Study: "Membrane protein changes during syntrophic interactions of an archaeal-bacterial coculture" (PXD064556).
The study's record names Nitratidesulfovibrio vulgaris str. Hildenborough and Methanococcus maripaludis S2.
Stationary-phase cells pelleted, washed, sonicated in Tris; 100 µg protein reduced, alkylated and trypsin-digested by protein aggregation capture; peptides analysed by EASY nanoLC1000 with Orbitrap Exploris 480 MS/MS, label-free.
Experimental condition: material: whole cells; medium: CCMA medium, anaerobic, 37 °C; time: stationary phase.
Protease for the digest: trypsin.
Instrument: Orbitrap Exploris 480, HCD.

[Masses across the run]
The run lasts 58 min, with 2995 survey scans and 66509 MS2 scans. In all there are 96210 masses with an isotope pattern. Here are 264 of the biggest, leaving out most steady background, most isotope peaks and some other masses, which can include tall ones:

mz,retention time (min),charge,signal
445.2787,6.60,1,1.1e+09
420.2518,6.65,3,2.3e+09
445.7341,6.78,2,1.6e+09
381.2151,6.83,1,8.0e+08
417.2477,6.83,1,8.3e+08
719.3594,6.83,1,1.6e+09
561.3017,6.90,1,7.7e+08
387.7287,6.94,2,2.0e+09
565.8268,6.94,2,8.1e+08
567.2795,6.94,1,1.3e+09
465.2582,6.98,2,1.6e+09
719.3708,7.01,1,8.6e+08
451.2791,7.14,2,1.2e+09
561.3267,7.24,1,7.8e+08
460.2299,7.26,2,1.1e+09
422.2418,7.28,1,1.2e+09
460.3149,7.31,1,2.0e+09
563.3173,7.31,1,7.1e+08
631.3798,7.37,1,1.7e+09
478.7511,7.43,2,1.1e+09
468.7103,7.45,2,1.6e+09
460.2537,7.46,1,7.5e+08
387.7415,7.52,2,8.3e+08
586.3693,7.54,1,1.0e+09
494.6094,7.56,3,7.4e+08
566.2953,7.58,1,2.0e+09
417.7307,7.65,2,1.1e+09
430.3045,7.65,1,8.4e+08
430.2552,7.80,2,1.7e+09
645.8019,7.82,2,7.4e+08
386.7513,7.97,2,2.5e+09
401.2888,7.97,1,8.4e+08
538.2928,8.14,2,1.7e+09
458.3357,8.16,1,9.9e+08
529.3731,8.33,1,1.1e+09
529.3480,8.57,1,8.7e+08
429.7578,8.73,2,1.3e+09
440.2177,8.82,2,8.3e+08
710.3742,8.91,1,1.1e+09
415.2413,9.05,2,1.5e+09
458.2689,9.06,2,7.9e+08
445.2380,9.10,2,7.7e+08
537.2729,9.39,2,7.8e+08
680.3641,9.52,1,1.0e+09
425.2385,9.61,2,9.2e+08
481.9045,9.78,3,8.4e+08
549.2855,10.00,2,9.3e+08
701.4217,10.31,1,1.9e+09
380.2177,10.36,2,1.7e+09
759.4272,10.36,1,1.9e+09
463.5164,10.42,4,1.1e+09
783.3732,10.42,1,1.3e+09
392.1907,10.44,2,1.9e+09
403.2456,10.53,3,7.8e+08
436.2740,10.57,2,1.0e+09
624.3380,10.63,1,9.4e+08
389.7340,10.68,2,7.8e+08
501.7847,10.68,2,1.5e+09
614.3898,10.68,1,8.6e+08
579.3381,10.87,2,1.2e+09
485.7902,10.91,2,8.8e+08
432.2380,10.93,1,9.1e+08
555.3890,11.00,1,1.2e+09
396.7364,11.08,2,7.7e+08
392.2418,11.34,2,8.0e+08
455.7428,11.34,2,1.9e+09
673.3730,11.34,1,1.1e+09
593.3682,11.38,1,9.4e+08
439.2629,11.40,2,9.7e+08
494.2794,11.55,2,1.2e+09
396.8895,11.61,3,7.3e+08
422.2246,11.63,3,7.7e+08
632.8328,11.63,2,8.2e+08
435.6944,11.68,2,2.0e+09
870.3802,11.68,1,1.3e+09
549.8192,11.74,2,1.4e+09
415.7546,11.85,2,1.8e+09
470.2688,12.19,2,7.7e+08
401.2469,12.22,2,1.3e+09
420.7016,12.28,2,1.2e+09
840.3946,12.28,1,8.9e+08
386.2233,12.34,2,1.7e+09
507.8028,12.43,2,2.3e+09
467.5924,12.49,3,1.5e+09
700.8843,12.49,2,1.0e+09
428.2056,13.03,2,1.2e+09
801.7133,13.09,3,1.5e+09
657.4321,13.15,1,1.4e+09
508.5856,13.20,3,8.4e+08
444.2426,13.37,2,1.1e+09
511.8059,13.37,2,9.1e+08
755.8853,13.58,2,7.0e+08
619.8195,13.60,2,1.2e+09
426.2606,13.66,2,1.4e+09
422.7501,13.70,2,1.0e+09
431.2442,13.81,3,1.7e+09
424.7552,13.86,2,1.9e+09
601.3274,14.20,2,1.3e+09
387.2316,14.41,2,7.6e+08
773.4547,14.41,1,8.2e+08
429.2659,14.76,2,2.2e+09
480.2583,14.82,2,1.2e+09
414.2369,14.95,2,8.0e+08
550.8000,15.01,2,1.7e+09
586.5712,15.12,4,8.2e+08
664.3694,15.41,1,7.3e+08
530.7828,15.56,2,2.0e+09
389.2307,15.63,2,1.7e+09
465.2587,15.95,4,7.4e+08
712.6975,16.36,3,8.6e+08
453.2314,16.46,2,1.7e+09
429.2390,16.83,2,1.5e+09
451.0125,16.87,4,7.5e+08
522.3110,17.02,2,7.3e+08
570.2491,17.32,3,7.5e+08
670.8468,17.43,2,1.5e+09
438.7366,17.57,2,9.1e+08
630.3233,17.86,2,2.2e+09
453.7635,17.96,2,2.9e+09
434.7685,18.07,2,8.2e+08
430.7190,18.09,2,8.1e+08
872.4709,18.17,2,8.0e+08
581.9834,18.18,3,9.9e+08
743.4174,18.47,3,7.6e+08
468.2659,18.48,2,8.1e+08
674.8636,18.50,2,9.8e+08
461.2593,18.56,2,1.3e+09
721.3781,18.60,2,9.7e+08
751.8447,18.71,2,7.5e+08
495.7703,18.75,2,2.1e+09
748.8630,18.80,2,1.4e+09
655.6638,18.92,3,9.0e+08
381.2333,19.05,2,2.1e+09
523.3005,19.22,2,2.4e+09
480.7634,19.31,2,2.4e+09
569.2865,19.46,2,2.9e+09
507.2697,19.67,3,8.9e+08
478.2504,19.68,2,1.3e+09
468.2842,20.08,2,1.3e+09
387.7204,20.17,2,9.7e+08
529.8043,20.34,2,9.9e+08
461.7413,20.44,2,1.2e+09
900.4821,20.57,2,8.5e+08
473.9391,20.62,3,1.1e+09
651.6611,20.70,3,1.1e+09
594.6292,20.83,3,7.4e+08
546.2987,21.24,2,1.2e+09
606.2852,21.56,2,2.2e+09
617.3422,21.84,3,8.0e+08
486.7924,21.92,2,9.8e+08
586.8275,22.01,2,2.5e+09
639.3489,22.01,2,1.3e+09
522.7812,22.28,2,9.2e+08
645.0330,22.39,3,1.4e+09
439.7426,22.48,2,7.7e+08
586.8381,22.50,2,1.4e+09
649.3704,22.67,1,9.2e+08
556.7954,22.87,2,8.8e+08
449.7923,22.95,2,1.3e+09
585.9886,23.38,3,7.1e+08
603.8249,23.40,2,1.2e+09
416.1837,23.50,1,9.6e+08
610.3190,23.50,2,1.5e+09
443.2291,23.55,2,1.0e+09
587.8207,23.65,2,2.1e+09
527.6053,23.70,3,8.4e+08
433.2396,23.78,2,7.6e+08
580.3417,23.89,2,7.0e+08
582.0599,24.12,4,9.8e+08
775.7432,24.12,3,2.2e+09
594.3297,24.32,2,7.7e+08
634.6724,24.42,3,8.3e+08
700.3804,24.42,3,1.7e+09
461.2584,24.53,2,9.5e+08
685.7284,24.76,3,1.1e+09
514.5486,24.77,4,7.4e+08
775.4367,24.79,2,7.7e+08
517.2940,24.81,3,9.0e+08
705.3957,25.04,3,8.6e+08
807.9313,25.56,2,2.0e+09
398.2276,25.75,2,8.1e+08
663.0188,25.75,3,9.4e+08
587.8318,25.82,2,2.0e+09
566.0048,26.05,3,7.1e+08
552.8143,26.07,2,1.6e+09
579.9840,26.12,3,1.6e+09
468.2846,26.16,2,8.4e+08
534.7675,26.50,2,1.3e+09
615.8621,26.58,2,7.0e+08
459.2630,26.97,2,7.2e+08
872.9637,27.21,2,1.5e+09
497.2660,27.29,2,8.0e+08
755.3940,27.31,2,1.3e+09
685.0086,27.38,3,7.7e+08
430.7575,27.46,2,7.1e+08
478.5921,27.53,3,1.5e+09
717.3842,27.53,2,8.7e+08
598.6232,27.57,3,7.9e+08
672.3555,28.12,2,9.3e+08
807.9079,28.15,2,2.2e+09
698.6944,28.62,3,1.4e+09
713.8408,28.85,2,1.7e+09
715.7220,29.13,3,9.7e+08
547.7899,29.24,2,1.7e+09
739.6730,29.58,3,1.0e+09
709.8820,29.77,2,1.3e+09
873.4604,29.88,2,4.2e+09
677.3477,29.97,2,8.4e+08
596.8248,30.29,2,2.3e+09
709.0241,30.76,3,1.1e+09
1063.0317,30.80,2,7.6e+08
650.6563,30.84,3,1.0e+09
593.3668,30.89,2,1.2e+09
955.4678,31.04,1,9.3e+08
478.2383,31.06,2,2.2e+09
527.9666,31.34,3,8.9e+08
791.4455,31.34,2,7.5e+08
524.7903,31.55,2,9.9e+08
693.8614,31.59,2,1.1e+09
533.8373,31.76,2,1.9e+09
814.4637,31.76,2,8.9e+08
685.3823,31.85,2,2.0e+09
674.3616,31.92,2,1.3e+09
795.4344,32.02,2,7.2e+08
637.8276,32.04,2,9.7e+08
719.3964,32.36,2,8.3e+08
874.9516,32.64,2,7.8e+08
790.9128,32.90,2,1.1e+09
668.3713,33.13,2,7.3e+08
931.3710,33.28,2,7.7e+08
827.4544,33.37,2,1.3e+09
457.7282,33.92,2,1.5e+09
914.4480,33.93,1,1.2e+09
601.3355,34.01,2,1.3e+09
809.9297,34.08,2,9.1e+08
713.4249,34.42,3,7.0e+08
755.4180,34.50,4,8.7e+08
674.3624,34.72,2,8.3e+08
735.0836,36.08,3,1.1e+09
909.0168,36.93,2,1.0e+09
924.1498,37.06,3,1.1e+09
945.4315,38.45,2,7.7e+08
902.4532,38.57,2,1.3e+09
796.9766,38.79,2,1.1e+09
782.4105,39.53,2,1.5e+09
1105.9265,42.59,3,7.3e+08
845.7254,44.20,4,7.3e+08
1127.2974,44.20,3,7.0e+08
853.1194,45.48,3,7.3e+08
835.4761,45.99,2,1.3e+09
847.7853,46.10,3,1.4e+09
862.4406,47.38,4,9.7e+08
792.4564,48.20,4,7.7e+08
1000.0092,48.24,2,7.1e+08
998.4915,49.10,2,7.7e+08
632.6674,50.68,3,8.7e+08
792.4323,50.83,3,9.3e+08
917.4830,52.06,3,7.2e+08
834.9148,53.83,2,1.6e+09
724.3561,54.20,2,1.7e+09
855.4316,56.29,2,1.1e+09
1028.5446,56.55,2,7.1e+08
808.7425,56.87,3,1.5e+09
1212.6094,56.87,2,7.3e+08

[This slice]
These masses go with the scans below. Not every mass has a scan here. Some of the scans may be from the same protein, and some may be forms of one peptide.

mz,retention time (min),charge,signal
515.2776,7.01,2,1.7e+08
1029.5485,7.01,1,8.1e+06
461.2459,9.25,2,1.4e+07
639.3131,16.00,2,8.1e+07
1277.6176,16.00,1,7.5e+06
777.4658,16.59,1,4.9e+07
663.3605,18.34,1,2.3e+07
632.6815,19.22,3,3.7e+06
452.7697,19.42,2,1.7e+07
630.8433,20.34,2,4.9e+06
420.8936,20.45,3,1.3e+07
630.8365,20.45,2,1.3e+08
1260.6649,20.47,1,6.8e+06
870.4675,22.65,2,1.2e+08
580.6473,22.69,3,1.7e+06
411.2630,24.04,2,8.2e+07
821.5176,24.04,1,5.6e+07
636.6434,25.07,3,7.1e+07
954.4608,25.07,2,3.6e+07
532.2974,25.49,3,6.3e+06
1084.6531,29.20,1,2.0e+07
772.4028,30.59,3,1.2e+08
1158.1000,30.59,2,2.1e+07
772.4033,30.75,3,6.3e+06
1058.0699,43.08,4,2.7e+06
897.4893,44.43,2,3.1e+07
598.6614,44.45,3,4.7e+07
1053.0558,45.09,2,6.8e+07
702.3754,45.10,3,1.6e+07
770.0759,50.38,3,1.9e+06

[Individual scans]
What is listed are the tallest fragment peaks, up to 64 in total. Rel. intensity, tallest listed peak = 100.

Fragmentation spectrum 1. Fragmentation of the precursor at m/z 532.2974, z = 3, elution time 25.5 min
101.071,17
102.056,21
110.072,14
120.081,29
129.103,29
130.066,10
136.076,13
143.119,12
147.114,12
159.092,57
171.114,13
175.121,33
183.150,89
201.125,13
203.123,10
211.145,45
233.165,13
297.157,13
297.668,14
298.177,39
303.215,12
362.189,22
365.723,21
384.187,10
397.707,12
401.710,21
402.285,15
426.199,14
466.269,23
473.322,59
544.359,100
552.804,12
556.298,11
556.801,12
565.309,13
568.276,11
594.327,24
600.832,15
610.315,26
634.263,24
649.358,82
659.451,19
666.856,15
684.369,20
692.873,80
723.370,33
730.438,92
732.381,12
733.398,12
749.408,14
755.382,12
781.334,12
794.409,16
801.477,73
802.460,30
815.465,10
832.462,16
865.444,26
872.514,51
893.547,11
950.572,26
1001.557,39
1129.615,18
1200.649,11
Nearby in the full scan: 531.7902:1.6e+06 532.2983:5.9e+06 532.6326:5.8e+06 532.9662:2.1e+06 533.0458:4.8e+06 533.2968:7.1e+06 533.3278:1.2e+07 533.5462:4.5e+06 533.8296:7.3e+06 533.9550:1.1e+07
Ion assignments:
mz,ion
175.121,y1+ +R
303.215,y2+ +K
402.285,y3+ +V
473.322,y4+ +A
544.359,y5+ +A
730.438,y6+ +W
365.723,y6++
801.477,y7+ +A
872.514,y8+ +A
1001.557,y9+ +E
1129.615,y10+ +Q
565.309,y10++
1200.649,y11+ +A
600.832,y11++
649.358,y12++ +P
692.873,y13++ +S
211.145,b2+ +PL
298.177,b3+ +S
466.269,b5+ +PA
594.327,b6+ +Q
723.370,b7+ +E
794.409,b8+ +A
865.444,b9+ +A
556.801,y10-NH3++
183.150,a2+
143.119,int(AV-CO)
171.114,int(AV)
201.125,int(LS)
297.157,int(PAQ)
384.187,int(SPAQ)
426.199,int(PAQE)
568.276,int(PAQEAA)
101.071,imm. Q
102.056,imm. E
159.092,imm. W
Peptide call: PLSPAQEAAWAAVKR
Conf.: 0.99
From: FMN-dependent NADH:quinone oxidoreductase (azoR, Q728Q5, Nitratidesulfovibrio vulgaris)

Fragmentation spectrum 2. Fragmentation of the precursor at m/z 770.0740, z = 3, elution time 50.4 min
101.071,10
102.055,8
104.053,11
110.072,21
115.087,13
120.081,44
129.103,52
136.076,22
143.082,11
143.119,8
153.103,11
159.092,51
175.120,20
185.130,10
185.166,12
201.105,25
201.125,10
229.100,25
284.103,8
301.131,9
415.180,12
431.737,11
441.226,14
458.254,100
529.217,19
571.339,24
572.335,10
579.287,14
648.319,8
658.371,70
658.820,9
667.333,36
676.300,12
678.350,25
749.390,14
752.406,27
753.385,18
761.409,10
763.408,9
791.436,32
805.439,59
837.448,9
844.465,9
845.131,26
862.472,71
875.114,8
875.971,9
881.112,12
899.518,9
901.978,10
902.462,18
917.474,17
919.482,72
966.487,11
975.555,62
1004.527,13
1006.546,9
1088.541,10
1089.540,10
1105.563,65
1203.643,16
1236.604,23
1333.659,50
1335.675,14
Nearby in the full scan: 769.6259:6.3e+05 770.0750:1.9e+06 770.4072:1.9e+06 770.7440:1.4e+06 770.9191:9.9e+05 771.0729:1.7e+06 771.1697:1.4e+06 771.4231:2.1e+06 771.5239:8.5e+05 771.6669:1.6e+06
Ion assignments:
mz,ion
175.120,y1+ +R
458.254,y3+ +PW
571.339,y4+ +I
658.371,y5+ +S
805.439,y6+ +F
919.482,y7+ +N
1105.563,y8+ +W
1236.604,y9+ +M
1333.659,y10+ +P
667.333,y10++
579.287,b5+
678.350,b6+ +V
791.436,b7+ +I
862.472,b8+ +A
431.737,b8++
975.555,b9+ +L
1203.643,b11+ +PM
441.226,y3-NH3+
902.462,y7-NH3+
1088.541,y8-NH3+
658.820,y10-NH3++
844.465,b8-H2O+
917.474,b16-NH3++
185.130,int(IA)
201.105,int(PM-CO)
201.125,int(SI)
229.100,int(PM)
301.131,int(WN)
415.180,int(PMW)
676.300,int(PMWNF)
104.053,imm. M
120.081,imm. F
136.076,imm. Y
159.092,imm. W
1089.540,y8-NH3+ isotope
Peptide call: TADKYVIALPMWNFSIPWR
Conf.: 0.99
From: FMN-dependent NADH:quinone oxidoreductase (azoR, Q728Q5, Nitratidesulfovibrio vulgaris)

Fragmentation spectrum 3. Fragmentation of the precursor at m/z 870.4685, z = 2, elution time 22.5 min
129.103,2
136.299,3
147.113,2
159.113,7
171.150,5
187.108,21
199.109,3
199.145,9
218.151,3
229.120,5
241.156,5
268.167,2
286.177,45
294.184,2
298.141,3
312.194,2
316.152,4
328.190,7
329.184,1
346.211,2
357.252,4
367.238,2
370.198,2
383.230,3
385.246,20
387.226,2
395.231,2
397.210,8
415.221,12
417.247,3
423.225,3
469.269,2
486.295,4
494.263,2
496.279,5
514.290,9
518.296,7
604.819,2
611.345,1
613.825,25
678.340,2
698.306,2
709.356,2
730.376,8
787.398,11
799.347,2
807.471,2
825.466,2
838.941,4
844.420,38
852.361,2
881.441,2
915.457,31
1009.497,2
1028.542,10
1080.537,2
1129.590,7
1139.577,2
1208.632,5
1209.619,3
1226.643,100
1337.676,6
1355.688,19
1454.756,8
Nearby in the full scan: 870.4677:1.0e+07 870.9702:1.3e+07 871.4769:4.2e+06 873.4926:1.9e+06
Ion assignments:
mz,ion
147.113,y1+ +K
218.151,y2+ +A
346.211,y3+ +Q
417.247,y4+ +A
518.296,y5+ +T
730.376,y7+ +PD
787.398,y8+ +G
844.420,y9+ +G
915.457,y10+ +A
1028.542,y11+ +L
1129.590,y12+ +T
1226.643,y13+ +P
613.825,y13++
1355.688,y14+ +E
678.340,y14++
1454.756,y15+ +V
187.108,b2+ +SV
286.177,b3+ +V
385.246,b4+ +V
514.290,b5+ +E
611.345,b6+ +P
129.103,y1-H2O+
329.184,y3-NH3+
1208.632,y13-H2O+
1209.619,y13-NH3+
604.819,y13-H2O++
1337.676,y14-H2O+
268.167,b3-H2O+
367.238,b4-H2O+
496.279,b5-H2O+
807.471,b8-H2O+
159.113,a2+
357.252,a4+
486.295,a5+
171.150,int(VV-CO)
199.109,int(PT)
199.145,int(VV)
229.120,int(VE)
294.184,int(PTL-H2O)
312.194,int(PTL)
328.190,int(VVE)
383.230,int(PTLA)
Peptide call: SVVVEPTLAGGPDTAQAK
Conf.: 0.99
From: FMN-dependent NADH:quinone oxidoreductase (azoR, Q728Q5, Nitratidesulfovibrio vulgaris)

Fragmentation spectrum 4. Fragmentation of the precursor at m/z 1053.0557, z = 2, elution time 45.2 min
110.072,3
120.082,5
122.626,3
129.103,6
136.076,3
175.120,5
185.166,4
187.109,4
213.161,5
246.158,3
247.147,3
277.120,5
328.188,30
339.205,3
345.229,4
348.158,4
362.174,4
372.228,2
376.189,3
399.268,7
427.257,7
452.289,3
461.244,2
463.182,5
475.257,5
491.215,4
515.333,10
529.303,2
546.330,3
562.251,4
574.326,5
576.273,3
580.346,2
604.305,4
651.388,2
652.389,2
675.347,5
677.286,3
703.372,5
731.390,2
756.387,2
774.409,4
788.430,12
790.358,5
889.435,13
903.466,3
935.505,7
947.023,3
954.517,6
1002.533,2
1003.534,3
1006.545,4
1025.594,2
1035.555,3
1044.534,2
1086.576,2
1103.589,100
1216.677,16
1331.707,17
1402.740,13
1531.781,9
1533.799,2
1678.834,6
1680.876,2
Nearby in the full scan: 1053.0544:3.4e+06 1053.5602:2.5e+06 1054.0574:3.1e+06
Ion assignments:
mz,ion
175.120,y1+ +R
246.158,y2+ +A
345.229,y3+ +V
515.333,y5+ +AV
788.430,y8+ +GTD
935.505,y9+ +F
1006.545,y10+ +A
1103.589,y11+ +P
1216.677,y12+ +L
1331.707,y13+ +D
1402.740,y14+ +A
1531.781,y15+ +E
213.161,b2+ +VL
328.188,b3+ +D
427.257,b4+ +V
574.326,b5+ +F
703.372,b6+ +E
774.409,b7+ +A
889.435,b8+ +D
185.166,a2+
546.330,a5+
1044.534,prec-NH3++
247.147,int(VF)
277.120,int(FE)
348.158,int(FEA)
362.174,int(DVF)
376.189,int(VFE)
463.182,int(FEAD)
475.257,int(LDVF)
491.215,int(DVFE)
120.082,imm. F
Peptide call: VLDVFEADLPAFGTDAVVAR
Conf.: 0.99
From: FMN-dependent NADH:quinone oxidoreductase (azoR, Q728Q5, Nitratidesulfovibrio vulgaris)

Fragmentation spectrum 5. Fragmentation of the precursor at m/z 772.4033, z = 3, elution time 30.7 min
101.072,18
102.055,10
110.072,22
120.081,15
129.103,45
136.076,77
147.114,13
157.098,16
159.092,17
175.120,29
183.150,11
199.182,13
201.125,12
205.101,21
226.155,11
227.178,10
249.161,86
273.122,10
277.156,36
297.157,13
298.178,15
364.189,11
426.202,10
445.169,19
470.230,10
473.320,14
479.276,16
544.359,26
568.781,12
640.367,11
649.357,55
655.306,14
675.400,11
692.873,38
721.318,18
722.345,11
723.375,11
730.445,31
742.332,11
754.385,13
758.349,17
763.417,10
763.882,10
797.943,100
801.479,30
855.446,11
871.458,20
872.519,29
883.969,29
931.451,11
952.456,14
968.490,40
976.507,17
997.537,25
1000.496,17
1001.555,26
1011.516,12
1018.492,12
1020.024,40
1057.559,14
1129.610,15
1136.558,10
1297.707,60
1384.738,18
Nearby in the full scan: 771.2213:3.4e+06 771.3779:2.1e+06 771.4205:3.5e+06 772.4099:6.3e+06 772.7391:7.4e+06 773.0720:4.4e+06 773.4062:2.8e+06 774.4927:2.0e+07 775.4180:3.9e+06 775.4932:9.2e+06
Compared with scan 1, this peptide measures about 720.32 Da heavier. The peaks in common include scan 1's y5+, y6+, y7+, y8+, y9+, y10+, y12++ and y13++. Shifted by that mass: scan 1's b2+ to 931.451 (b9+ here), b3+ to 1018.492 (b10+ here).
Ion assignments:
mz,ion
175.120,y1+ +R
473.320,y4+ +AVK
544.359,y5+ +A
730.445,y6+ +W
801.479,y7+ +A
872.519,y8+ +A
1001.555,y9+ +E
1129.610,y10+ +Q
1297.707,y12+ +PA
649.357,y12++
1384.738,y13+ +S
692.873,y13++
797.943,y15++ +PL
883.969,y17++ +GD
976.507,y19++ +GQ
1020.024,y20++ +S
277.156,b2+ +YL
364.189,b3+ +S
721.318,b7+
931.451,b9+ +PL
1018.492,b10+ +S
1011.516,y20-NH3++
249.161,a2+
201.125,int(LS)
273.122,int(SGQ)
297.157,int(PAQ)
298.178,int(PLS)
426.202,int(PAQE)
101.072,imm. Q
102.055,imm. E
136.076,imm. Y
159.092,imm. W
Peptide call: YLSGQGDPLSPAQEAAWAAVKR
Conf.: 0.99
From: FMN-dependent NADH:quinone oxidoreductase (azoR, Q728Q5, Nitratidesulfovibrio vulgaris)

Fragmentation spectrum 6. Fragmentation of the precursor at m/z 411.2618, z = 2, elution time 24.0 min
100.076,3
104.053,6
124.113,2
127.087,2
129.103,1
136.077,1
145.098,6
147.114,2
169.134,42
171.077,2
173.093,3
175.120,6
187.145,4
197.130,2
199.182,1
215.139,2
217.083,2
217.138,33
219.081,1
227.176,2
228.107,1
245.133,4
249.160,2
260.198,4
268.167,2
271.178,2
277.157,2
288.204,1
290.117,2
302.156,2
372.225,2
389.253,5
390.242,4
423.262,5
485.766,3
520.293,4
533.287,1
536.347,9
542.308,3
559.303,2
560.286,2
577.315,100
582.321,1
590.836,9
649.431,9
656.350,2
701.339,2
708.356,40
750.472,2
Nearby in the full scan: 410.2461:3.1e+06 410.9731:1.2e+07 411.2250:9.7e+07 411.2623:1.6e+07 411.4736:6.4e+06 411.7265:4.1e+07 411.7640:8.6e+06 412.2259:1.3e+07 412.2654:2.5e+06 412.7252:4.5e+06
Ion assignments:
mz,ion
147.114,y1+ +K
260.198,y2+ +I
423.262,y3+ +Y
536.347,y4+ +L
649.431,y5+ +I
750.472,y6+ +T
173.093,b2+ +AT
129.103,y1-H2O+
268.167,b3-H2O+
145.098,a2+
136.077,imm. Y
Peptide call: ATILYIK
Conf.: 0.90
From: FMN-dependent NADH:quinone oxidoreductase (azoR, Q728Q5, Nitratidesulfovibrio vulgaris)

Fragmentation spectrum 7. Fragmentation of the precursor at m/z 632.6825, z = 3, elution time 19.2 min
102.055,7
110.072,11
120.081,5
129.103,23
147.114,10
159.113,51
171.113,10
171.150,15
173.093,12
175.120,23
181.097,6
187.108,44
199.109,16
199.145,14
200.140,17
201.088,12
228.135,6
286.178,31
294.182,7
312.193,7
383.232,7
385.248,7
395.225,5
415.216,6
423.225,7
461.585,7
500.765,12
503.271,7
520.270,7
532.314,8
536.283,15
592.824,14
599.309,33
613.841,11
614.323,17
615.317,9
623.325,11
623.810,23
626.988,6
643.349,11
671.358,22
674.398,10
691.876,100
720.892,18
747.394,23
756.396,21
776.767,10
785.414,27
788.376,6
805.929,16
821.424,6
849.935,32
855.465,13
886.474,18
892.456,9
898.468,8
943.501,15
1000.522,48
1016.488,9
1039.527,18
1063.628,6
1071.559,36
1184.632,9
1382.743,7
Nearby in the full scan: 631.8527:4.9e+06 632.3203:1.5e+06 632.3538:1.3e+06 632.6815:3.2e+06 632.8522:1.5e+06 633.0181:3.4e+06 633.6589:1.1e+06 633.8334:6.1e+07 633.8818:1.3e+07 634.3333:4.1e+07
Compared with scan 3, the neutral mass is about 156.10 Da heavier. Shared peaks include scan 3's b2+, b3+ and b4+. Moved by the same mass: scan 3's y5+ to 674.398 (y6+ here), y7+ to 886.474 (y8+ here), y8+ to 943.501 (y9+ here), y9+ to 1000.522 (y10+ here), y10+ to 1071.559 (y11+ here).
Ion assignments:
mz,ion
175.120,y1+ +R
674.398,y6+
886.474,y8+ +PD
943.501,y9+ +G
1000.522,y10+ +G
500.765,y10++
1071.559,y11+ +A
536.283,y11++
592.824,y12++ +L
643.349,y13++ +T
1382.743,y14+ +P
691.876,y14++
756.396,y15++ +E
805.929,y16++ +V
855.465,y17++ +V
187.108,b2+ +SV
286.178,b3+ +V
385.248,b4+ +V
747.394,y15-H2O++
159.113,a2+
171.113,int(PT-CO)
171.150,int(VV-CO)
173.093,int(TA)
181.097,int(PT-H2O)
199.109,int(PT)
199.145,int(VV)
200.140,int(AK)
294.182,int(PTL-H2O)
312.193,int(PTL)
383.232,int(PTLA)
102.055,imm. E
Peptide call: SVVVEPTLAGGPDTAQAKR
Conf.: 0.99
From: FMN-dependent NADH:quinone oxidoreductase (azoR, Q728Q5, Nitratidesulfovibrio vulgaris)

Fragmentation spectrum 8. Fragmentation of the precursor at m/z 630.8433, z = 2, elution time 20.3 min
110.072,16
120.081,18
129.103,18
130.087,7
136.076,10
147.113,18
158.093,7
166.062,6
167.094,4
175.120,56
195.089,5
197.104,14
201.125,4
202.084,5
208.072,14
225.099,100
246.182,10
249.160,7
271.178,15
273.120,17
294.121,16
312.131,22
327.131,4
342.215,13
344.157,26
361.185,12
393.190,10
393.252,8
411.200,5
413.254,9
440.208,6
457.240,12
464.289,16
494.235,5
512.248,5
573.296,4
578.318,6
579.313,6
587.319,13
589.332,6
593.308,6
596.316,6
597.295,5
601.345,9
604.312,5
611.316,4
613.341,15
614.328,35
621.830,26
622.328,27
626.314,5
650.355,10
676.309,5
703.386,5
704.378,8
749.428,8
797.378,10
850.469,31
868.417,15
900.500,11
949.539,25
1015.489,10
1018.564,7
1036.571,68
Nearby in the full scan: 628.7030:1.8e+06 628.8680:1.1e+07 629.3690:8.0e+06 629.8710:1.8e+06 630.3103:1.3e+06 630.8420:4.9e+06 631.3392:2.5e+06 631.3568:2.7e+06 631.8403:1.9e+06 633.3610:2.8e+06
Ion assignments:
mz,ion
147.113,y1+ +K
246.182,y2+ +V
393.252,y3+ +F
464.289,y4+ +A
579.313,y5+ +D
650.355,y6+ +A
749.428,y7+ +V
850.469,y8+ +T
949.539,y9+ +V
1036.571,y10+ +S
587.319,y11++ +H
225.099,b2+ +SH
312.131,b3+ +S
411.200,b4+ +V
512.248,b5+ +T
611.316,b6+ +V
797.378,b8+ +AD
868.417,b9+ +A
1015.489,b10+ +F
129.103,y1-H2O+
130.087,y1-NH3+
1018.564,y10-H2O+
578.318,y11-H2O++
294.121,b3-H2O+
393.190,b4-H2O+
494.235,b5-H2O+
593.308,b6-H2O+
197.104,a2+
621.830,prec-H2O++
622.328,prec-NH3++
201.125,int(VT)
110.072,imm. H
120.081,imm. F
Peptide call: SHSVTVADAFVK
Conf.: 0.90
From: FMN-dependent NADH:quinone oxidoreductase (azoR, Q728Q5, Nitratidesulfovibrio vulgaris)

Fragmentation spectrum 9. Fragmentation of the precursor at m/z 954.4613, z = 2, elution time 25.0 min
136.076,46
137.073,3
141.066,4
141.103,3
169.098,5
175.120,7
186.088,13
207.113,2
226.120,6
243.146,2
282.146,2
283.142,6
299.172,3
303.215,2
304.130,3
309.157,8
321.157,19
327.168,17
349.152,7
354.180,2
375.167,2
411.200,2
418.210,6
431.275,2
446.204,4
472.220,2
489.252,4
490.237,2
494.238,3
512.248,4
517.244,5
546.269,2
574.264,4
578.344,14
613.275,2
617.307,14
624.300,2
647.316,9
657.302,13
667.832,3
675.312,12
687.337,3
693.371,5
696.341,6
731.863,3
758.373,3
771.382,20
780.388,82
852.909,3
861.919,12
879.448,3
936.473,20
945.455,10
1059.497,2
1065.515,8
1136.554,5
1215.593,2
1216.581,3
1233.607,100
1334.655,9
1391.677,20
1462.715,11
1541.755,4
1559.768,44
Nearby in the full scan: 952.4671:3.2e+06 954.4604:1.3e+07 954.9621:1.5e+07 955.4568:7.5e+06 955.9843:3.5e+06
Ion assignments:
mz,ion
175.120,y1+ +R
303.215,y2+ +K
431.275,y3+ +Q
578.344,y4+ +F
693.371,y5+ +D
879.448,y6+ +W
936.473,y7+ +G
1065.515,y8+ +E
1136.554,y9+ +A
1233.607,y10+ +P
617.307,y10++
1334.655,y11+ +T
667.832,y11++
1391.677,y12+ +G
696.341,y12++
1462.715,y13+ +A
731.863,y13++
1559.768,y14+ +P
780.388,y14++
861.919,y15++ +Y
186.088,b3+ +GGA
349.152,b4+ +Y
446.204,b5+ +P
517.244,b6+ +A
574.264,b7+ +G
675.312,b8+ +T
1215.593,y10-H2O+
1216.581,y10-NH3+
687.337,y12-H2O++
1541.755,y14-H2O+
771.382,y14-H2O++
852.909,y15-H2O++
657.302,b8-H2O+
321.157,a4+
418.210,a5+
489.252,a6+
546.269,a7+
647.316,a8+
945.455,prec-H2O++
141.103,int(PA-CO)
169.098,int(PA)
226.120,int(PAG)
327.168,int(PAGT)
136.076,imm. Y
Peptide call: GGAYPAGTPAEGWDFQKR
Conf.: 0.99
From: FMN-dependent NADH:quinone oxidoreductase (azoR, Q728Q5, Nitratidesulfovibrio vulgaris)

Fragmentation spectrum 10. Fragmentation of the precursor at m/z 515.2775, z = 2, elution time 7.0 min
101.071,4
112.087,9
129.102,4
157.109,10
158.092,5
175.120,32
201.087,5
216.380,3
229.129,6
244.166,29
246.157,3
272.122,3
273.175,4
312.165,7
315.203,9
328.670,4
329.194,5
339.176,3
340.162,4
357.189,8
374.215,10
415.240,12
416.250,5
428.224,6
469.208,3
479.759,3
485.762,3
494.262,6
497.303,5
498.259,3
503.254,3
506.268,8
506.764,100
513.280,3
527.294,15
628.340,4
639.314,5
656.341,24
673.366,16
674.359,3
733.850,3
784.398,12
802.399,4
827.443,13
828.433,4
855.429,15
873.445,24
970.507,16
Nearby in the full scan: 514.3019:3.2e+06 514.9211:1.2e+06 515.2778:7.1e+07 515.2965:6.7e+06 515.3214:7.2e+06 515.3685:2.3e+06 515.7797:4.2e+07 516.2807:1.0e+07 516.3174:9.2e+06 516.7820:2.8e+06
Ion assignments:
mz,ion
175.120,y1+ +R
246.157,y2+ +A
374.215,y3+ +Q
503.254,y4+ +E
673.366,y6+ +AV
802.399,y7+ +E
873.445,y8+ +A
357.189,b3+ +RAE
428.224,b4+ +A
527.294,b5+ +V
656.341,b6+ +E
328.670,b6++
784.398,b7+ +Q
855.429,b8+ +A
157.109,y1-H2O+
158.092,y1-NH3+
229.129,y2-NH3+
339.176,b3-H2O+
340.162,b3-NH3+
639.314,b6-NH3+
329.194,a3+
628.340,a6+
827.443,a8+
506.268,prec-H2O++
506.764,prec-NH3++
201.087,int(AE)
272.122,int(AEA)
101.071,imm. Q
112.087,imm. R-NH3
Peptide call: RAEAVEQAR
Conf.: 0.99
From: FMN-dependent NADH:quinone oxidoreductase (azoR, Q728Q5, Nitratidesulfovibrio vulgaris)

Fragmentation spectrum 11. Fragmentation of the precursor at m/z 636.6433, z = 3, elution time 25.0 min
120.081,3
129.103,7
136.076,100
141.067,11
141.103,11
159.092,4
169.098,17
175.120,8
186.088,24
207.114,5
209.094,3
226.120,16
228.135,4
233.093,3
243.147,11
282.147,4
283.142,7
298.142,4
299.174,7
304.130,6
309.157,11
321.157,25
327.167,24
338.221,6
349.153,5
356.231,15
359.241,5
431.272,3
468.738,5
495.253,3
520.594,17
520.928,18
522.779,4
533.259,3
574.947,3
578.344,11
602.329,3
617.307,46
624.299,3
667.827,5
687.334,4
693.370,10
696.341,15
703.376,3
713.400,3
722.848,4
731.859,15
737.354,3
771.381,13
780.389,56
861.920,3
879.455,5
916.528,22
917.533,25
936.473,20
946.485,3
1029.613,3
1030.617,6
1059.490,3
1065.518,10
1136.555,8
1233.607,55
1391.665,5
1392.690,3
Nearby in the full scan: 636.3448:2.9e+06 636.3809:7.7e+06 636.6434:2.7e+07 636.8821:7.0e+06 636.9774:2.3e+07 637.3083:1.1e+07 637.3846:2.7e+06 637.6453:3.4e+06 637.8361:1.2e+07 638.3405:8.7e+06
Same neutral mass as scan 9, at another charge and at about the same time. Shared peaks include that scan's y10+, y10++, y11++, y12+, y12++, y13++, y14++ and y15++.
Ion assignments:
mz,ion
175.120,y1+ +R
431.272,y3+ +QK
578.344,y4+ +F
693.370,y5+ +D
879.455,y6+ +W
936.473,y7+ +G
468.738,y7++
1065.518,y8+ +E
533.259,y8++
1136.555,y9+ +A
1233.607,y10+ +P
617.307,y10++
667.827,y11++ +T
1391.665,y12+ +G
696.341,y12++
731.859,y13++ +A
780.389,y14++ +P
861.920,y15++ +Y
574.947,y15+++
186.088,b3+ +GGA
349.153,b4+ +Y
687.334,y12-H2O++
771.381,y14-H2O++
321.157,a4+
141.103,int(PA-CO)
169.098,int(PA)
226.120,int(PAG)
298.142,int(PAE)
327.167,int(PAGT)
120.081,imm. F
136.076,imm. Y
159.092,imm. W
Peptide call: GGAYPAGTPAEGWDFQKR
Conf.: 0.99
From: FMN-dependent NADH:quinone oxidoreductase (azoR, Q728Q5, Nitratidesulfovibrio vulgaris)

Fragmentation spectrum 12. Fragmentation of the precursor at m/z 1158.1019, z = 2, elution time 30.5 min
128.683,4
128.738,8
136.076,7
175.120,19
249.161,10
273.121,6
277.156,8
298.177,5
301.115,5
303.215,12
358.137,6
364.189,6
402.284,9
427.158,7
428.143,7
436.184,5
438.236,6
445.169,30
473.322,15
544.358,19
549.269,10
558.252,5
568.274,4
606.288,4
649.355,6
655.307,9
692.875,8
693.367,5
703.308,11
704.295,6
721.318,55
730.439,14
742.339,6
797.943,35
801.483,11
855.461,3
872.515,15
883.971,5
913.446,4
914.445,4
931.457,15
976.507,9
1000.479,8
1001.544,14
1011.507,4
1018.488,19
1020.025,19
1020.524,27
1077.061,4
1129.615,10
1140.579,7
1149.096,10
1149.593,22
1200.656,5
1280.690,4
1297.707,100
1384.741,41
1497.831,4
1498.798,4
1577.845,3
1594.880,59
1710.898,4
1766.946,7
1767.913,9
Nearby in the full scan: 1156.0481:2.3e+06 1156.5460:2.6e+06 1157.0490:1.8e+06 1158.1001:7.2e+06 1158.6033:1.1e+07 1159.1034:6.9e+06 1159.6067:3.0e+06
Same neutral mass as scan 5, at another charge and at about the same time. The peaks in common include that scan's y12+, y12++, y13+, y13++, y15++, y17++, y19++ and y20++.
Ion assignments:
mz,ion
175.120,y1+ +R
303.215,y2+ +K
402.284,y3+ +V
473.322,y4+ +A
544.358,y5+ +A
730.439,y6+ +W
801.483,y7+ +A
872.515,y8+ +A
1129.615,y10+ +QE
1200.656,y11+ +A
1297.707,y12+ +P
649.355,y12++
1384.741,y13+ +S
692.875,y13++
1497.831,y14+ +L
1594.880,y15+ +P
797.943,y15++
855.461,y16++ +D
883.971,y17++ +G
976.507,y19++ +GQ
1020.025,y20++ +S
277.156,b2+ +YL
364.189,b3+ +S
549.269,b5+ +GQ
606.288,b6+ +G
721.318,b7+ +D
931.457,b9+ +PL
1018.488,b10+ +S
1280.690,y12-NH3+
1577.845,y15-NH3+
1011.507,y20-NH3++
703.308,b7-H2O+
704.295,b7-NH3+
913.446,b9-H2O+
1000.479,b10-H2O+
249.161,a2+
1149.096,prec-H2O++
1149.593,prec-NH3++
273.121,int(SGQ)
298.177,int(PLS)
301.115,int(QGD)
358.137,int(GQGD)
568.274,int(PAQEAA)
136.076,imm. Y
914.445,b9-H2O+ isotope
1020.524,y20++ isotope
Peptide call: YLSGQGDPLSPAQEAAWAAVKR
Conf.: 0.99
From: FMN-dependent NADH:quinone oxidoreductase (azoR, Q728Q5, Nitratidesulfovibrio vulgaris)

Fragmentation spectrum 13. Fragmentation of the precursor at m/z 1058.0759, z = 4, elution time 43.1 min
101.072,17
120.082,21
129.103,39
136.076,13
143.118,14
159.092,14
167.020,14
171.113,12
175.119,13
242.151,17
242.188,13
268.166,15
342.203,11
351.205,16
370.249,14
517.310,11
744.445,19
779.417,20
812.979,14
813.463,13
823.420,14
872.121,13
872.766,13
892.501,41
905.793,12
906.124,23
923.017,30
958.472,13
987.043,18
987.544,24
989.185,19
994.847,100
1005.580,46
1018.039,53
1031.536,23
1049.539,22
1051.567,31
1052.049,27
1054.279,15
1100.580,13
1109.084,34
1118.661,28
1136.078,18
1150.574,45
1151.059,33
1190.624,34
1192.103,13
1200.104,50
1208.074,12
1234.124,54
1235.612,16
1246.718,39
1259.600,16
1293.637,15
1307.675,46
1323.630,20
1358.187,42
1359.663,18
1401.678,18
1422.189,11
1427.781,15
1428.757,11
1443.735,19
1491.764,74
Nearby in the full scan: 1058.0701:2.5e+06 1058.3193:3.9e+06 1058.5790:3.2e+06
Ion assignments:
mz,ion
175.119,y1+ +R
744.445,y14++
812.979,y15++ +H
923.017,y17++ +GY
987.043,y18++ +Q
1051.567,y19++ +E
1109.084,y20++ +D
1190.624,y21++ +Y
1234.124,y22++ +S
1307.675,y23++ +F
872.121,y23+++
1358.187,y24++ +T
905.793,y24+++
1491.764,y27++ +PGL
994.847,y27+++
242.188,b2+ +LK
370.249,b3+ +Q
517.310,b4+ +F
779.417,b6+ +FD
892.501,b7+ +I
1005.580,b8+ +I
1118.661,b9+ +I
1246.718,b10+ +Q
1100.580,y20-NH3++
1293.637,b22-H2O++
143.118,int(GL-CO)
171.113,int(GL)
242.151,int(IQ)
268.166,int(PGL)
342.203,int(DII)
101.072,imm. Q
120.082,imm. F
136.076,imm. Y
906.124,y24+++ isotope
987.544,y18++ isotope
Peptide call: LKQFFDIIIQPGLTFSYDEQGYHGLVTGRPVLVSYAR isolated at M+1
Conf.: 0.98
From: FMN-dependent NADH:quinone oxidoreductase (azoR, Q728Q5, Nitratidesulfovibrio vulgaris)

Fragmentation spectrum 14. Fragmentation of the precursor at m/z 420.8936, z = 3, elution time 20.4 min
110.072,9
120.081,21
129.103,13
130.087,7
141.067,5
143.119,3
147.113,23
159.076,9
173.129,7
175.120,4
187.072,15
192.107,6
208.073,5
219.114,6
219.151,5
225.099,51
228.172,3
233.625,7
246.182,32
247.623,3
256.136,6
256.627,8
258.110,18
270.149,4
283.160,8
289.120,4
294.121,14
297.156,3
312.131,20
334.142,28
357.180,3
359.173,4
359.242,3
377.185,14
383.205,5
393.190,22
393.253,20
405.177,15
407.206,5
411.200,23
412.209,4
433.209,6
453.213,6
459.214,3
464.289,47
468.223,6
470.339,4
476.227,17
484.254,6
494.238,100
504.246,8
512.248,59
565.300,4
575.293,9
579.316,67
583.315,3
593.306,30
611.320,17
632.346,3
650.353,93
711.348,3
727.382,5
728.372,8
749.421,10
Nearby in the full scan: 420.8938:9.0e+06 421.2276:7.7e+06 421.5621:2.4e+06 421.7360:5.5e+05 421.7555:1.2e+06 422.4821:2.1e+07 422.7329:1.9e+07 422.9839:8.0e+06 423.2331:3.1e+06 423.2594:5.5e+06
The same neutral mass as scan 8, in a different charge state and at about the same time. Recurring here: scan 8's b6+, y1+, y2+, y3+, y4+, y5+, y6+ and y7+.
Ion assignments:
mz,ion
147.113,y1+ +K
246.182,y2+ +V
393.253,y3+ +F
464.289,y4+ +A
579.316,y5+ +D
650.353,y6+ +A
749.421,y7+ +V
225.099,b2+ +SH
312.131,b3+ +S
411.200,b4+ +V
512.248,b5+ +T
256.627,b5++
611.320,b6+ +V
129.103,y1-H2O+
130.087,y1-NH3+
228.172,y2-H2O+
632.346,y6-H2O+
294.121,b3-H2O+
393.190,b4-H2O+
494.238,b5-H2O+
247.623,b5-H2O++
593.306,b6-H2O+
297.156,b6-H2O++
383.205,a4+
484.254,a5+
159.076,int(AD-CO)
187.072,int(AD)
219.114,int(AF)
258.110,int(ADA)
334.142,int(DAF)
357.180,int(VADA)
405.177,int(ADAF)
433.209,int(DAFV)
110.072,imm. H
120.081,imm. F
Peptide call: SHSVTVADAFVK
Conf.: 0.99
From: FMN-dependent NADH:quinone oxidoreductase (azoR, Q728Q5, Nitratidesulfovibrio vulgaris)

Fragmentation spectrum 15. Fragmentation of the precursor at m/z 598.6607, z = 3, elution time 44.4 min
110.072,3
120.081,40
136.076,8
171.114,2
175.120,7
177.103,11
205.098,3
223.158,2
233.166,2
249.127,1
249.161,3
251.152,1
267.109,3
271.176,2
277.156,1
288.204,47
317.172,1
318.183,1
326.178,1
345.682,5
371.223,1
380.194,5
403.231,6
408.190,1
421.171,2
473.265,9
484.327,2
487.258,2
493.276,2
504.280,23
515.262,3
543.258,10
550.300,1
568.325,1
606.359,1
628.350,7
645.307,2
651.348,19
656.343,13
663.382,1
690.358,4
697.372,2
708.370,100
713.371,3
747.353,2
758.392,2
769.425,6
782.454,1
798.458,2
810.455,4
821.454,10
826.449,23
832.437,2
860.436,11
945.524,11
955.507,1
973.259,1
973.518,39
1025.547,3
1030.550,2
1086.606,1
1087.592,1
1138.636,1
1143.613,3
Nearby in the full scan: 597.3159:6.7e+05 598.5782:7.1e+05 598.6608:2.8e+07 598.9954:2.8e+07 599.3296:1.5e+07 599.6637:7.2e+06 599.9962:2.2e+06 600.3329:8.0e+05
Ion assignments:
mz,ion
175.120,y1+ +R
288.204,y2+ +I
403.231,y3+ +D
504.280,y4+ +T
651.348,y5+ +F
326.178,y5++
708.370,y6+ +G
821.454,y7+ +I
1025.547,y9+ +GF
1138.636,y10+ +L
277.156,b2+ +YL
543.258,b4+ +EH
656.343,b5+ +I
769.425,b6+ +L
826.449,b7+ +G
973.518,b8+ +F
487.258,b8++
1086.606,b9+ +I
271.176,y2-NH3+
317.172,y5-H2O++
690.358,y6-H2O+
345.682,y6-H2O++
955.507,b8-H2O+
249.161,a2+
515.262,a4+
628.350,a5+
798.458,a7+
945.524,a8+
171.114,int(LG)
177.103,int(GF-CO)
205.098,int(GF)
223.158,int(HI-CO)
251.152,int(HI)
267.109,int(EH)
318.183,int(LGF)
380.194,int(LEH)
421.171,int(GFTD)
493.276,int(LEHI)
110.072,imm. H
120.081,imm. F
136.076,imm. Y
Peptide call: YLEHILGFIGFTDIR
Conf.: 0.99
From: FMN-dependent NADH:quinone oxidoreductase (azoR, Q728Q5, Nitratidesulfovibrio vulgaris)

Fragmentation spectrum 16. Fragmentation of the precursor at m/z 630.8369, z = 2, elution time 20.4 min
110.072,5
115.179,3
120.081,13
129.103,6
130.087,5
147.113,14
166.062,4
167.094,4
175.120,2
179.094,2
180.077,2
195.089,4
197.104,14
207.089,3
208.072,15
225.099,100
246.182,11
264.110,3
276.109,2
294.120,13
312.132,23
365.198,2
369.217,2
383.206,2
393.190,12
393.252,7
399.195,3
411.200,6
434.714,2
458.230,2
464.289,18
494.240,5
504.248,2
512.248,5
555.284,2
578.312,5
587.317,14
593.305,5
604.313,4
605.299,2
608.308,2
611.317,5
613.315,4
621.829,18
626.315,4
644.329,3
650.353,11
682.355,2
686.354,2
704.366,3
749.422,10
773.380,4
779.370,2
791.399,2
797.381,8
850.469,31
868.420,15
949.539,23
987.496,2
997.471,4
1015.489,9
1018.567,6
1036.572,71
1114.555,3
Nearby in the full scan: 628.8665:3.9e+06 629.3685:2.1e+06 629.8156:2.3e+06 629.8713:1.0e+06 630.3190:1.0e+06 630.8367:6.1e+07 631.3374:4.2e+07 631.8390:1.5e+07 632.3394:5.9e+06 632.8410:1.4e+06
The same neutral mass as scan 14, in a different charge state and at about the same time. The peaks in common include that scan's b5+, b6+, y1+, y2+, y3+, y4+, y6+ and y7+.
Ion assignments:
mz,ion
147.113,y1+ +K
246.182,y2+ +V
393.252,y3+ +F
464.289,y4+ +A
650.353,y6+ +AD
749.422,y7+ +V
850.469,y8+ +T
949.539,y9+ +V
1036.572,y10+ +S
587.317,y11++ +H
225.099,b2+ +SH
312.132,b3+ +S
411.200,b4+ +V
512.248,b5+ +T
611.317,b6+ +V
682.355,b7+ +A
797.381,b8+ +D
399.195,b8++
868.420,b9+ +A
434.714,b9++
1015.489,b10+ +F
1114.555,b11+ +V
129.103,y1-H2O+
130.087,y1-NH3+
1018.567,y10-H2O+
578.312,y11-H2O++
207.089,b2-H2O+
294.120,b3-H2O+
393.190,b4-H2O+
494.240,b5-H2O+
593.305,b6-H2O+
779.370,b8-H2O+
997.471,b10-H2O+
197.104,a2+
383.206,a4+
987.496,a10+
621.829,prec-H2O++
110.072,imm. H
120.081,imm. F
Peptide call: SHSVTVADAFVK
Conf.: 0.99
From: FMN-dependent NADH:quinone oxidoreductase (azoR, Q728Q5, Nitratidesulfovibrio vulgaris)

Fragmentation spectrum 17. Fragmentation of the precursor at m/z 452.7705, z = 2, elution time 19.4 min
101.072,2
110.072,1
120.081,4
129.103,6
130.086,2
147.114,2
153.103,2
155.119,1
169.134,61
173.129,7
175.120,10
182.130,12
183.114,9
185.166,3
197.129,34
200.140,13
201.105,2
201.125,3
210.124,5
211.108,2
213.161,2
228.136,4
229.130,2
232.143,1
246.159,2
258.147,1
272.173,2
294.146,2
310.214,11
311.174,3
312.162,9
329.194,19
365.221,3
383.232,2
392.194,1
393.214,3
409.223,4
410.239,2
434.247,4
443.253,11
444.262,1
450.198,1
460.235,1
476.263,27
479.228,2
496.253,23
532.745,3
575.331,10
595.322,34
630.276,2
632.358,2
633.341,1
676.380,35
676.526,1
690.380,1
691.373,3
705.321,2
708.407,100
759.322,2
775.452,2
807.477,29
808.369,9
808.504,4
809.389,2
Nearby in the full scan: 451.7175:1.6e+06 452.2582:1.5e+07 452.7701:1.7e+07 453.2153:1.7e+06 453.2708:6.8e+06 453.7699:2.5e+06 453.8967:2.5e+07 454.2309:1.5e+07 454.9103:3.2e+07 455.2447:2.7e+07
Ion assignments:
mz,ion
175.120,y1+ +R
246.159,y2+ +A
409.223,y3+ +Y
496.253,y4+ +S
595.322,y5+ +V
708.407,y6+ +L
807.477,y7+ +V
197.129,b2+ +PV
310.214,b3+ +L
229.130,y2-NH3+
392.194,y3-NH3+
479.228,y4-NH3+
691.373,y6-NH3+
169.134,a2+
185.166,int(VL-CO)
213.161,int(VL)
Peptide call: PVLVSYAR
Conf.: 0.99
From: FMN-dependent NADH:quinone oxidoreductase (azoR, Q728Q5, Nitratidesulfovibrio vulgaris)

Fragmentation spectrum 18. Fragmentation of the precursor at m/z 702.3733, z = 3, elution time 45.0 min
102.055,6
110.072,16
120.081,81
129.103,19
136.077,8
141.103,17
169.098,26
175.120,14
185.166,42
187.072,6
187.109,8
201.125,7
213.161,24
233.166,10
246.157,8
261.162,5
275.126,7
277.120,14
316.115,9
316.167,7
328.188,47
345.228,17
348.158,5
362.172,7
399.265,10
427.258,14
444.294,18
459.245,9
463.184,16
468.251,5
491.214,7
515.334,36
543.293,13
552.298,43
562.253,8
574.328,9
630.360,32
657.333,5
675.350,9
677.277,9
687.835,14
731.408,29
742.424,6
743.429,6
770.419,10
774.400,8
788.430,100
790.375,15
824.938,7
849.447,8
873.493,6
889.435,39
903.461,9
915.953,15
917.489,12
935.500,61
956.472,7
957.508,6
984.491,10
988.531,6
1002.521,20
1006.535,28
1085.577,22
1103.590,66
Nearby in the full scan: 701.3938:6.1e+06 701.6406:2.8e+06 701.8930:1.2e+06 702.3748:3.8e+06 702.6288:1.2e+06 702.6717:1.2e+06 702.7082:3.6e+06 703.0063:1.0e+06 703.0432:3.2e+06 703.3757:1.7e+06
Same neutral mass as scan 4, at another charge and at about the same time. The peaks in common include scan 4's y1+, y2+, y3+, y5+, y8+, y9+, y10+ and y11+.
Ion assignments:
mz,ion
175.120,y1+ +R
246.157,y2+ +A
345.228,y3+ +V
444.294,y4+ +V
515.334,y5+ +A
630.360,y6+ +D
731.408,y7+ +T
788.430,y8+ +G
935.500,y9+ +F
468.251,y9++
1006.535,y10+ +A
1103.590,y11+ +P
552.298,y11++
213.161,b2+ +VL
328.188,b3+ +D
427.258,b4+ +V
574.328,b5+ +F
774.400,b7+ +EA
889.435,b8+ +D
1002.521,b9+ +L
770.419,y8-H2O+
917.489,y9-H2O+
459.245,y9-H2O++
988.531,y10-H2O+
1085.577,y11-H2O+
543.293,y11-H2O++
185.166,a2+
399.265,a4+
141.103,int(PA-CO)
169.098,int(PA)
187.072,int(AD)
277.120,int(FE)
316.115,int(EAD)
316.167,int(PAF)
348.158,int(FEA)
362.172,int(DVF)
463.184,int(FEAD)
491.214,int(DVFE)
102.055,imm. E
120.081,imm. F
Peptide call: VLDVFEADLPAFGTDAVVAR
Conf.: 0.99
From: FMN-dependent NADH:quinone oxidoreductase (azoR, Q728Q5, Nitratidesulfovibrio vulgaris)

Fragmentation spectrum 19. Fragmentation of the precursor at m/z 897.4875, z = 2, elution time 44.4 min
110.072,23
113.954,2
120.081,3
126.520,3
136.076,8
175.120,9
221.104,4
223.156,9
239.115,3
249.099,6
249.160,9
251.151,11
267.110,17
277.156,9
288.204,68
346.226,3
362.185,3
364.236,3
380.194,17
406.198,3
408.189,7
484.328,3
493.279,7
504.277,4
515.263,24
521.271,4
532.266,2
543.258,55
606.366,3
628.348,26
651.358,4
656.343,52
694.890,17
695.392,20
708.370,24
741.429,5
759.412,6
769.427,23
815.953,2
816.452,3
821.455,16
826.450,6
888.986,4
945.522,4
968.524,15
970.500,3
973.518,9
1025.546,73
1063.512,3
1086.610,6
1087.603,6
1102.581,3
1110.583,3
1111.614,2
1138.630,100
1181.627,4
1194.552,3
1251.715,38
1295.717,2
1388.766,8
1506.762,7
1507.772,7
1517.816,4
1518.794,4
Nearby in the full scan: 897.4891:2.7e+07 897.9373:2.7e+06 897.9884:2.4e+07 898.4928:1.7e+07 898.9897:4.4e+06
Same neutral mass as scan 15, at another charge and at about the same time. Recurring here: that scan's b9+, y1+, y2+, y4+, y6+, y7+, y9+ and y10+.
Ion assignments:
mz,ion
175.120,y1+ +R
288.204,y2+ +I
504.277,y4+ +TD
708.370,y6+ +GF
821.455,y7+ +I
968.524,y8+ +F
1025.546,y9+ +G
1138.630,y10+ +L
1251.715,y11+ +I
1388.766,y12+ +H
694.890,y12++
1517.816,y13+ +E
759.412,y13++
815.953,y14++ +L
277.156,b2+ +YL
406.198,b3+ +E
543.258,b4+ +H
656.343,b5+ +I
769.427,b6+ +L
826.450,b7+ +G
973.518,b8+ +F
1086.610,b9+ +I
1506.762,b13+
249.160,a2+
515.263,a4+
628.348,a5+
741.429,a6+
945.522,a8+
223.156,int(HI-CO)
239.115,int(EH-CO)
249.099,int(EH-H2O)
251.151,int(HI)
267.110,int(EH)
362.185,int(LEH-H2O)
364.236,int(HIL)
380.194,int(LEH)
493.279,int(LEHI)
110.072,imm. H
120.081,imm. F
136.076,imm. Y
695.392,y12++ isotope
816.452,y14++ isotope
1507.772,b13+ isotope
Peptide call: YLEHILGFIGFTDIR
Conf.: 0.99
From: FMN-dependent NADH:quinone oxidoreductase (azoR, Q728Q5, Nitratidesulfovibrio vulgaris)

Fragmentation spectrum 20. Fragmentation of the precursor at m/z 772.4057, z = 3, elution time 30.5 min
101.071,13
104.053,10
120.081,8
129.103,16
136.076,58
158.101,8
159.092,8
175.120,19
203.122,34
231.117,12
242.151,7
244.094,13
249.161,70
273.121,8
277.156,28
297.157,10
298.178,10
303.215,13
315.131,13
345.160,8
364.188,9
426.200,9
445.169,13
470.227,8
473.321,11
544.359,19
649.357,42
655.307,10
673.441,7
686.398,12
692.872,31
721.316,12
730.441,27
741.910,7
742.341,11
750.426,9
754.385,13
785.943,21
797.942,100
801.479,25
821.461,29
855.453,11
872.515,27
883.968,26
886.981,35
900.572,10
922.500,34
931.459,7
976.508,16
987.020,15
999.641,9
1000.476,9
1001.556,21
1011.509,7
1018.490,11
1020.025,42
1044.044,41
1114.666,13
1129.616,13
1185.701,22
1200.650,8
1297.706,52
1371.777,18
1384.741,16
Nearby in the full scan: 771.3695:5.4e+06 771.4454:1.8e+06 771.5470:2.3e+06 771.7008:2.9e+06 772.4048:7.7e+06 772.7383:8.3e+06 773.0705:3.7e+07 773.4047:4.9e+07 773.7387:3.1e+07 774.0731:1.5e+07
Same neutral mass as scan 12, in a different charge state and at about the same time. Shared peaks include scan 12's y12++, y13+, y13++, y15++, y16++, y17++, y19++ and y20++.
Ion assignments:
mz,ion
175.120,y1+ +R
303.215,y2+ +K
473.321,y4+ +AV
544.359,y5+ +A
730.441,y6+ +W
801.479,y7+ +A
872.515,y8+ +A
1001.556,y9+ +E
1129.616,y10+ +Q
1200.650,y11+ +A
1297.706,y12+ +P
649.357,y12++
1384.741,y13+ +S
692.872,y13++
797.942,y15++ +PL
855.453,y16++ +D
883.968,y17++ +G
976.508,y19++ +GQ
1020.025,y20++ +S
277.156,b2+ +YL
364.188,b3+ +S
721.316,b7+
931.459,b9+ +PL
1018.490,b10+ +S
1011.509,y20-NH3++
1000.476,b10-H2O+
249.161,a2+
242.151,int(AAV)
273.121,int(SGQ)
297.157,int(PAQ)
298.178,int(PLS)
426.200,int(PAQE)
101.071,imm. Q
136.076,imm. Y
159.092,imm. W
Peptide call: YLSGQGDPLSPAQEAAWAAVKR
Conf.: 0.99
From: FMN-dependent NADH:quinone oxidoreductase (azoR, Q728Q5, Nitratidesulfovibrio vulgaris)
Further peaks fit a co-eluting peptide: MVNEAMAAQWADVNIIKEKR (3+), giving b2+ 231.117, b3+ 345.160, y5+ 673.441, y7+ 900.572, y8+ 999.641, y9+ 1114.666, y10+ 1185.701, y11+ 1371.777

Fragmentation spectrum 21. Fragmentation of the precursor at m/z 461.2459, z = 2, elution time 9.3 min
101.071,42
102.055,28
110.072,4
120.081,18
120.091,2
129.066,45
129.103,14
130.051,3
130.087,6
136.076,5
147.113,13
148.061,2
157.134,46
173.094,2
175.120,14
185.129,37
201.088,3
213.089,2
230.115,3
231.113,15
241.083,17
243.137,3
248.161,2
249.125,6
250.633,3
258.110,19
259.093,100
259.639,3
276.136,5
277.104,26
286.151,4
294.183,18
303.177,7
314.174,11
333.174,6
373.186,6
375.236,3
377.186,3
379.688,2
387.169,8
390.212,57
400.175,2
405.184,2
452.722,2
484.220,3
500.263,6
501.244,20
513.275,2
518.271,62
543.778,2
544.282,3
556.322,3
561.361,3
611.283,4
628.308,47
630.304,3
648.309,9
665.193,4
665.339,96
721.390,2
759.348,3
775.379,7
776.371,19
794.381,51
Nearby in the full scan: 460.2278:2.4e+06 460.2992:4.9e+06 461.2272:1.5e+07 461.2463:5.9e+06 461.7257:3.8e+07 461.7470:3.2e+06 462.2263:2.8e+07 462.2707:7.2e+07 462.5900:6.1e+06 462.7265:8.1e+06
Ion assignments: none
Peptide call: no reliable match

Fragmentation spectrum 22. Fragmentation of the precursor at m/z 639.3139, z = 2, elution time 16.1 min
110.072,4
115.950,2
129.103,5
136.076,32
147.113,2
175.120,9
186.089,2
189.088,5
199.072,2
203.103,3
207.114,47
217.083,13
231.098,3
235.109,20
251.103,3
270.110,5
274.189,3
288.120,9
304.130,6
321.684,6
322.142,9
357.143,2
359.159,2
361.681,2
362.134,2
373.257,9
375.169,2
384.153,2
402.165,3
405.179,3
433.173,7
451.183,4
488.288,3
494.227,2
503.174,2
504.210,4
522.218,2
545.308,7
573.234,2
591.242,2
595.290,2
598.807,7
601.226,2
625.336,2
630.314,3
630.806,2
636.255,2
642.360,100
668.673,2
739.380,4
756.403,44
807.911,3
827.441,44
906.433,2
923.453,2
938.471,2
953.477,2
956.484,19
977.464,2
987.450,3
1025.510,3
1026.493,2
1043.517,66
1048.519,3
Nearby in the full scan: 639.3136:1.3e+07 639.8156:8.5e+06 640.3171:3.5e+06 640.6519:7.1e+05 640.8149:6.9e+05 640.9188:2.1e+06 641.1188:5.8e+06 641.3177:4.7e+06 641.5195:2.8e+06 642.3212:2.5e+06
Ion assignments:
mz,ion
175.120,y1+ +R
274.189,y2+ +V
373.257,y3+ +V
488.288,y4+ +D
545.308,y5+ +G
642.360,y6+ +P
321.684,y6++
756.403,y7+ +N
827.441,y8+ +A
956.484,y9+ +E
1043.517,y10+ +S
235.109,b2+ +AY
322.142,b3+ +S
451.183,b4+ +E
522.218,b5+ +A
625.336,y6-NH3+
739.380,y7-NH3+
938.471,y9-H2O+
1025.510,y10-H2O+
1026.493,y10-NH3+
304.130,b3-H2O+
433.173,b4-H2O+
504.210,b5-H2O+
207.114,a2+
494.227,a5+
186.089,int(AN)
189.088,int(SE-CO)
199.072,int(SE-H2O)
217.083,int(SE)
251.103,int(YS)
270.110,int(PGD)
288.120,int(SEA)
384.153,int(NPGD)
402.165,int(SEAN)
136.076,imm. Y
Peptide call: AYSEANPGDVVR
Conf.: 0.99
From: FMN-dependent NADH:quinone oxidoreductase (azoR, Q728Q5, Nitratidesulfovibrio vulgaris)

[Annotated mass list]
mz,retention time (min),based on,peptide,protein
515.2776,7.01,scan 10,RAEAVEQAR,azoR
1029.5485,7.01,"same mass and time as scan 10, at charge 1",RAEAVEQAR,azoR
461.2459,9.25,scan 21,no label,-
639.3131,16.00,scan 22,AYSEANPGDVVR,azoR
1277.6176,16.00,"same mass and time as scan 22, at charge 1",AYSEANPGDVVR,azoR
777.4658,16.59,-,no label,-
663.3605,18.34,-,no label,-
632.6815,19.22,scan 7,SVVVEPTLAGGPDTAQAKR,azoR
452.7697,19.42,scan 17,PVLVSYAR,azoR
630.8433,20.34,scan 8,SHSVTVADAFVK,azoR
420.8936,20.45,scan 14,SHSVTVADAFVK,azoR
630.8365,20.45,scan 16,SHSVTVADAFVK,azoR
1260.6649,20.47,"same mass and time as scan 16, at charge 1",SHSVTVADAFVK,azoR
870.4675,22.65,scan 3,SVVVEPTLAGGPDTAQAK,azoR
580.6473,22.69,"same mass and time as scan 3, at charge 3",SVVVEPTLAGGPDTAQAK,azoR
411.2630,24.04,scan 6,ATILYIK,azoR
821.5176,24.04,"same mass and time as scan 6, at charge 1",ATILYIK,azoR
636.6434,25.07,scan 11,GGAYPAGTPAEGWDFQKR,azoR
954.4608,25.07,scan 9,GGAYPAGTPAEGWDFQKR,azoR
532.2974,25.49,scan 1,PLSPAQEAAWAAVKR,azoR
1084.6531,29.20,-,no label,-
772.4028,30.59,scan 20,YLSGQGDPLSPAQEAAWAAVKR,azoR
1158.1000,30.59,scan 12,YLSGQGDPLSPAQEAAWAAVKR,azoR
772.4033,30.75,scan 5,YLSGQGDPLSPAQEAAWAAVKR,azoR
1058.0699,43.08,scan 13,LKQFFDIIIQPGLTFSYDEQGYHGLVTGRPVLVSYAR isolated at M+1,azoR
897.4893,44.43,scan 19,YLEHILGFIGFTDIR,azoR
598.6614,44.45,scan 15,YLEHILGFIGFTDIR,azoR
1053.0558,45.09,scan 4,VLDVFEADLPAFGTDAVVAR,azoR
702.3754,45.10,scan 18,VLDVFEADLPAFGTDAVVAR,azoR
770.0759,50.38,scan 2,TADKYVIALPMWNFSIPWR,azoR

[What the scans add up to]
- Scans 1, 2, 3, 4, 5, 6, 7, 8, 9, 10, 11, 12, 13, 14, 15, 16, 17, 18, 19, 20 and 22: 14 peptides of FMN-dependent NADH:quinone oxidoreductase (azoR, Q728Q5, Nitratidesulfovibrio vulgaris). These scans cover residues 2-8, 16-81 and 88-203 of its 209 residues.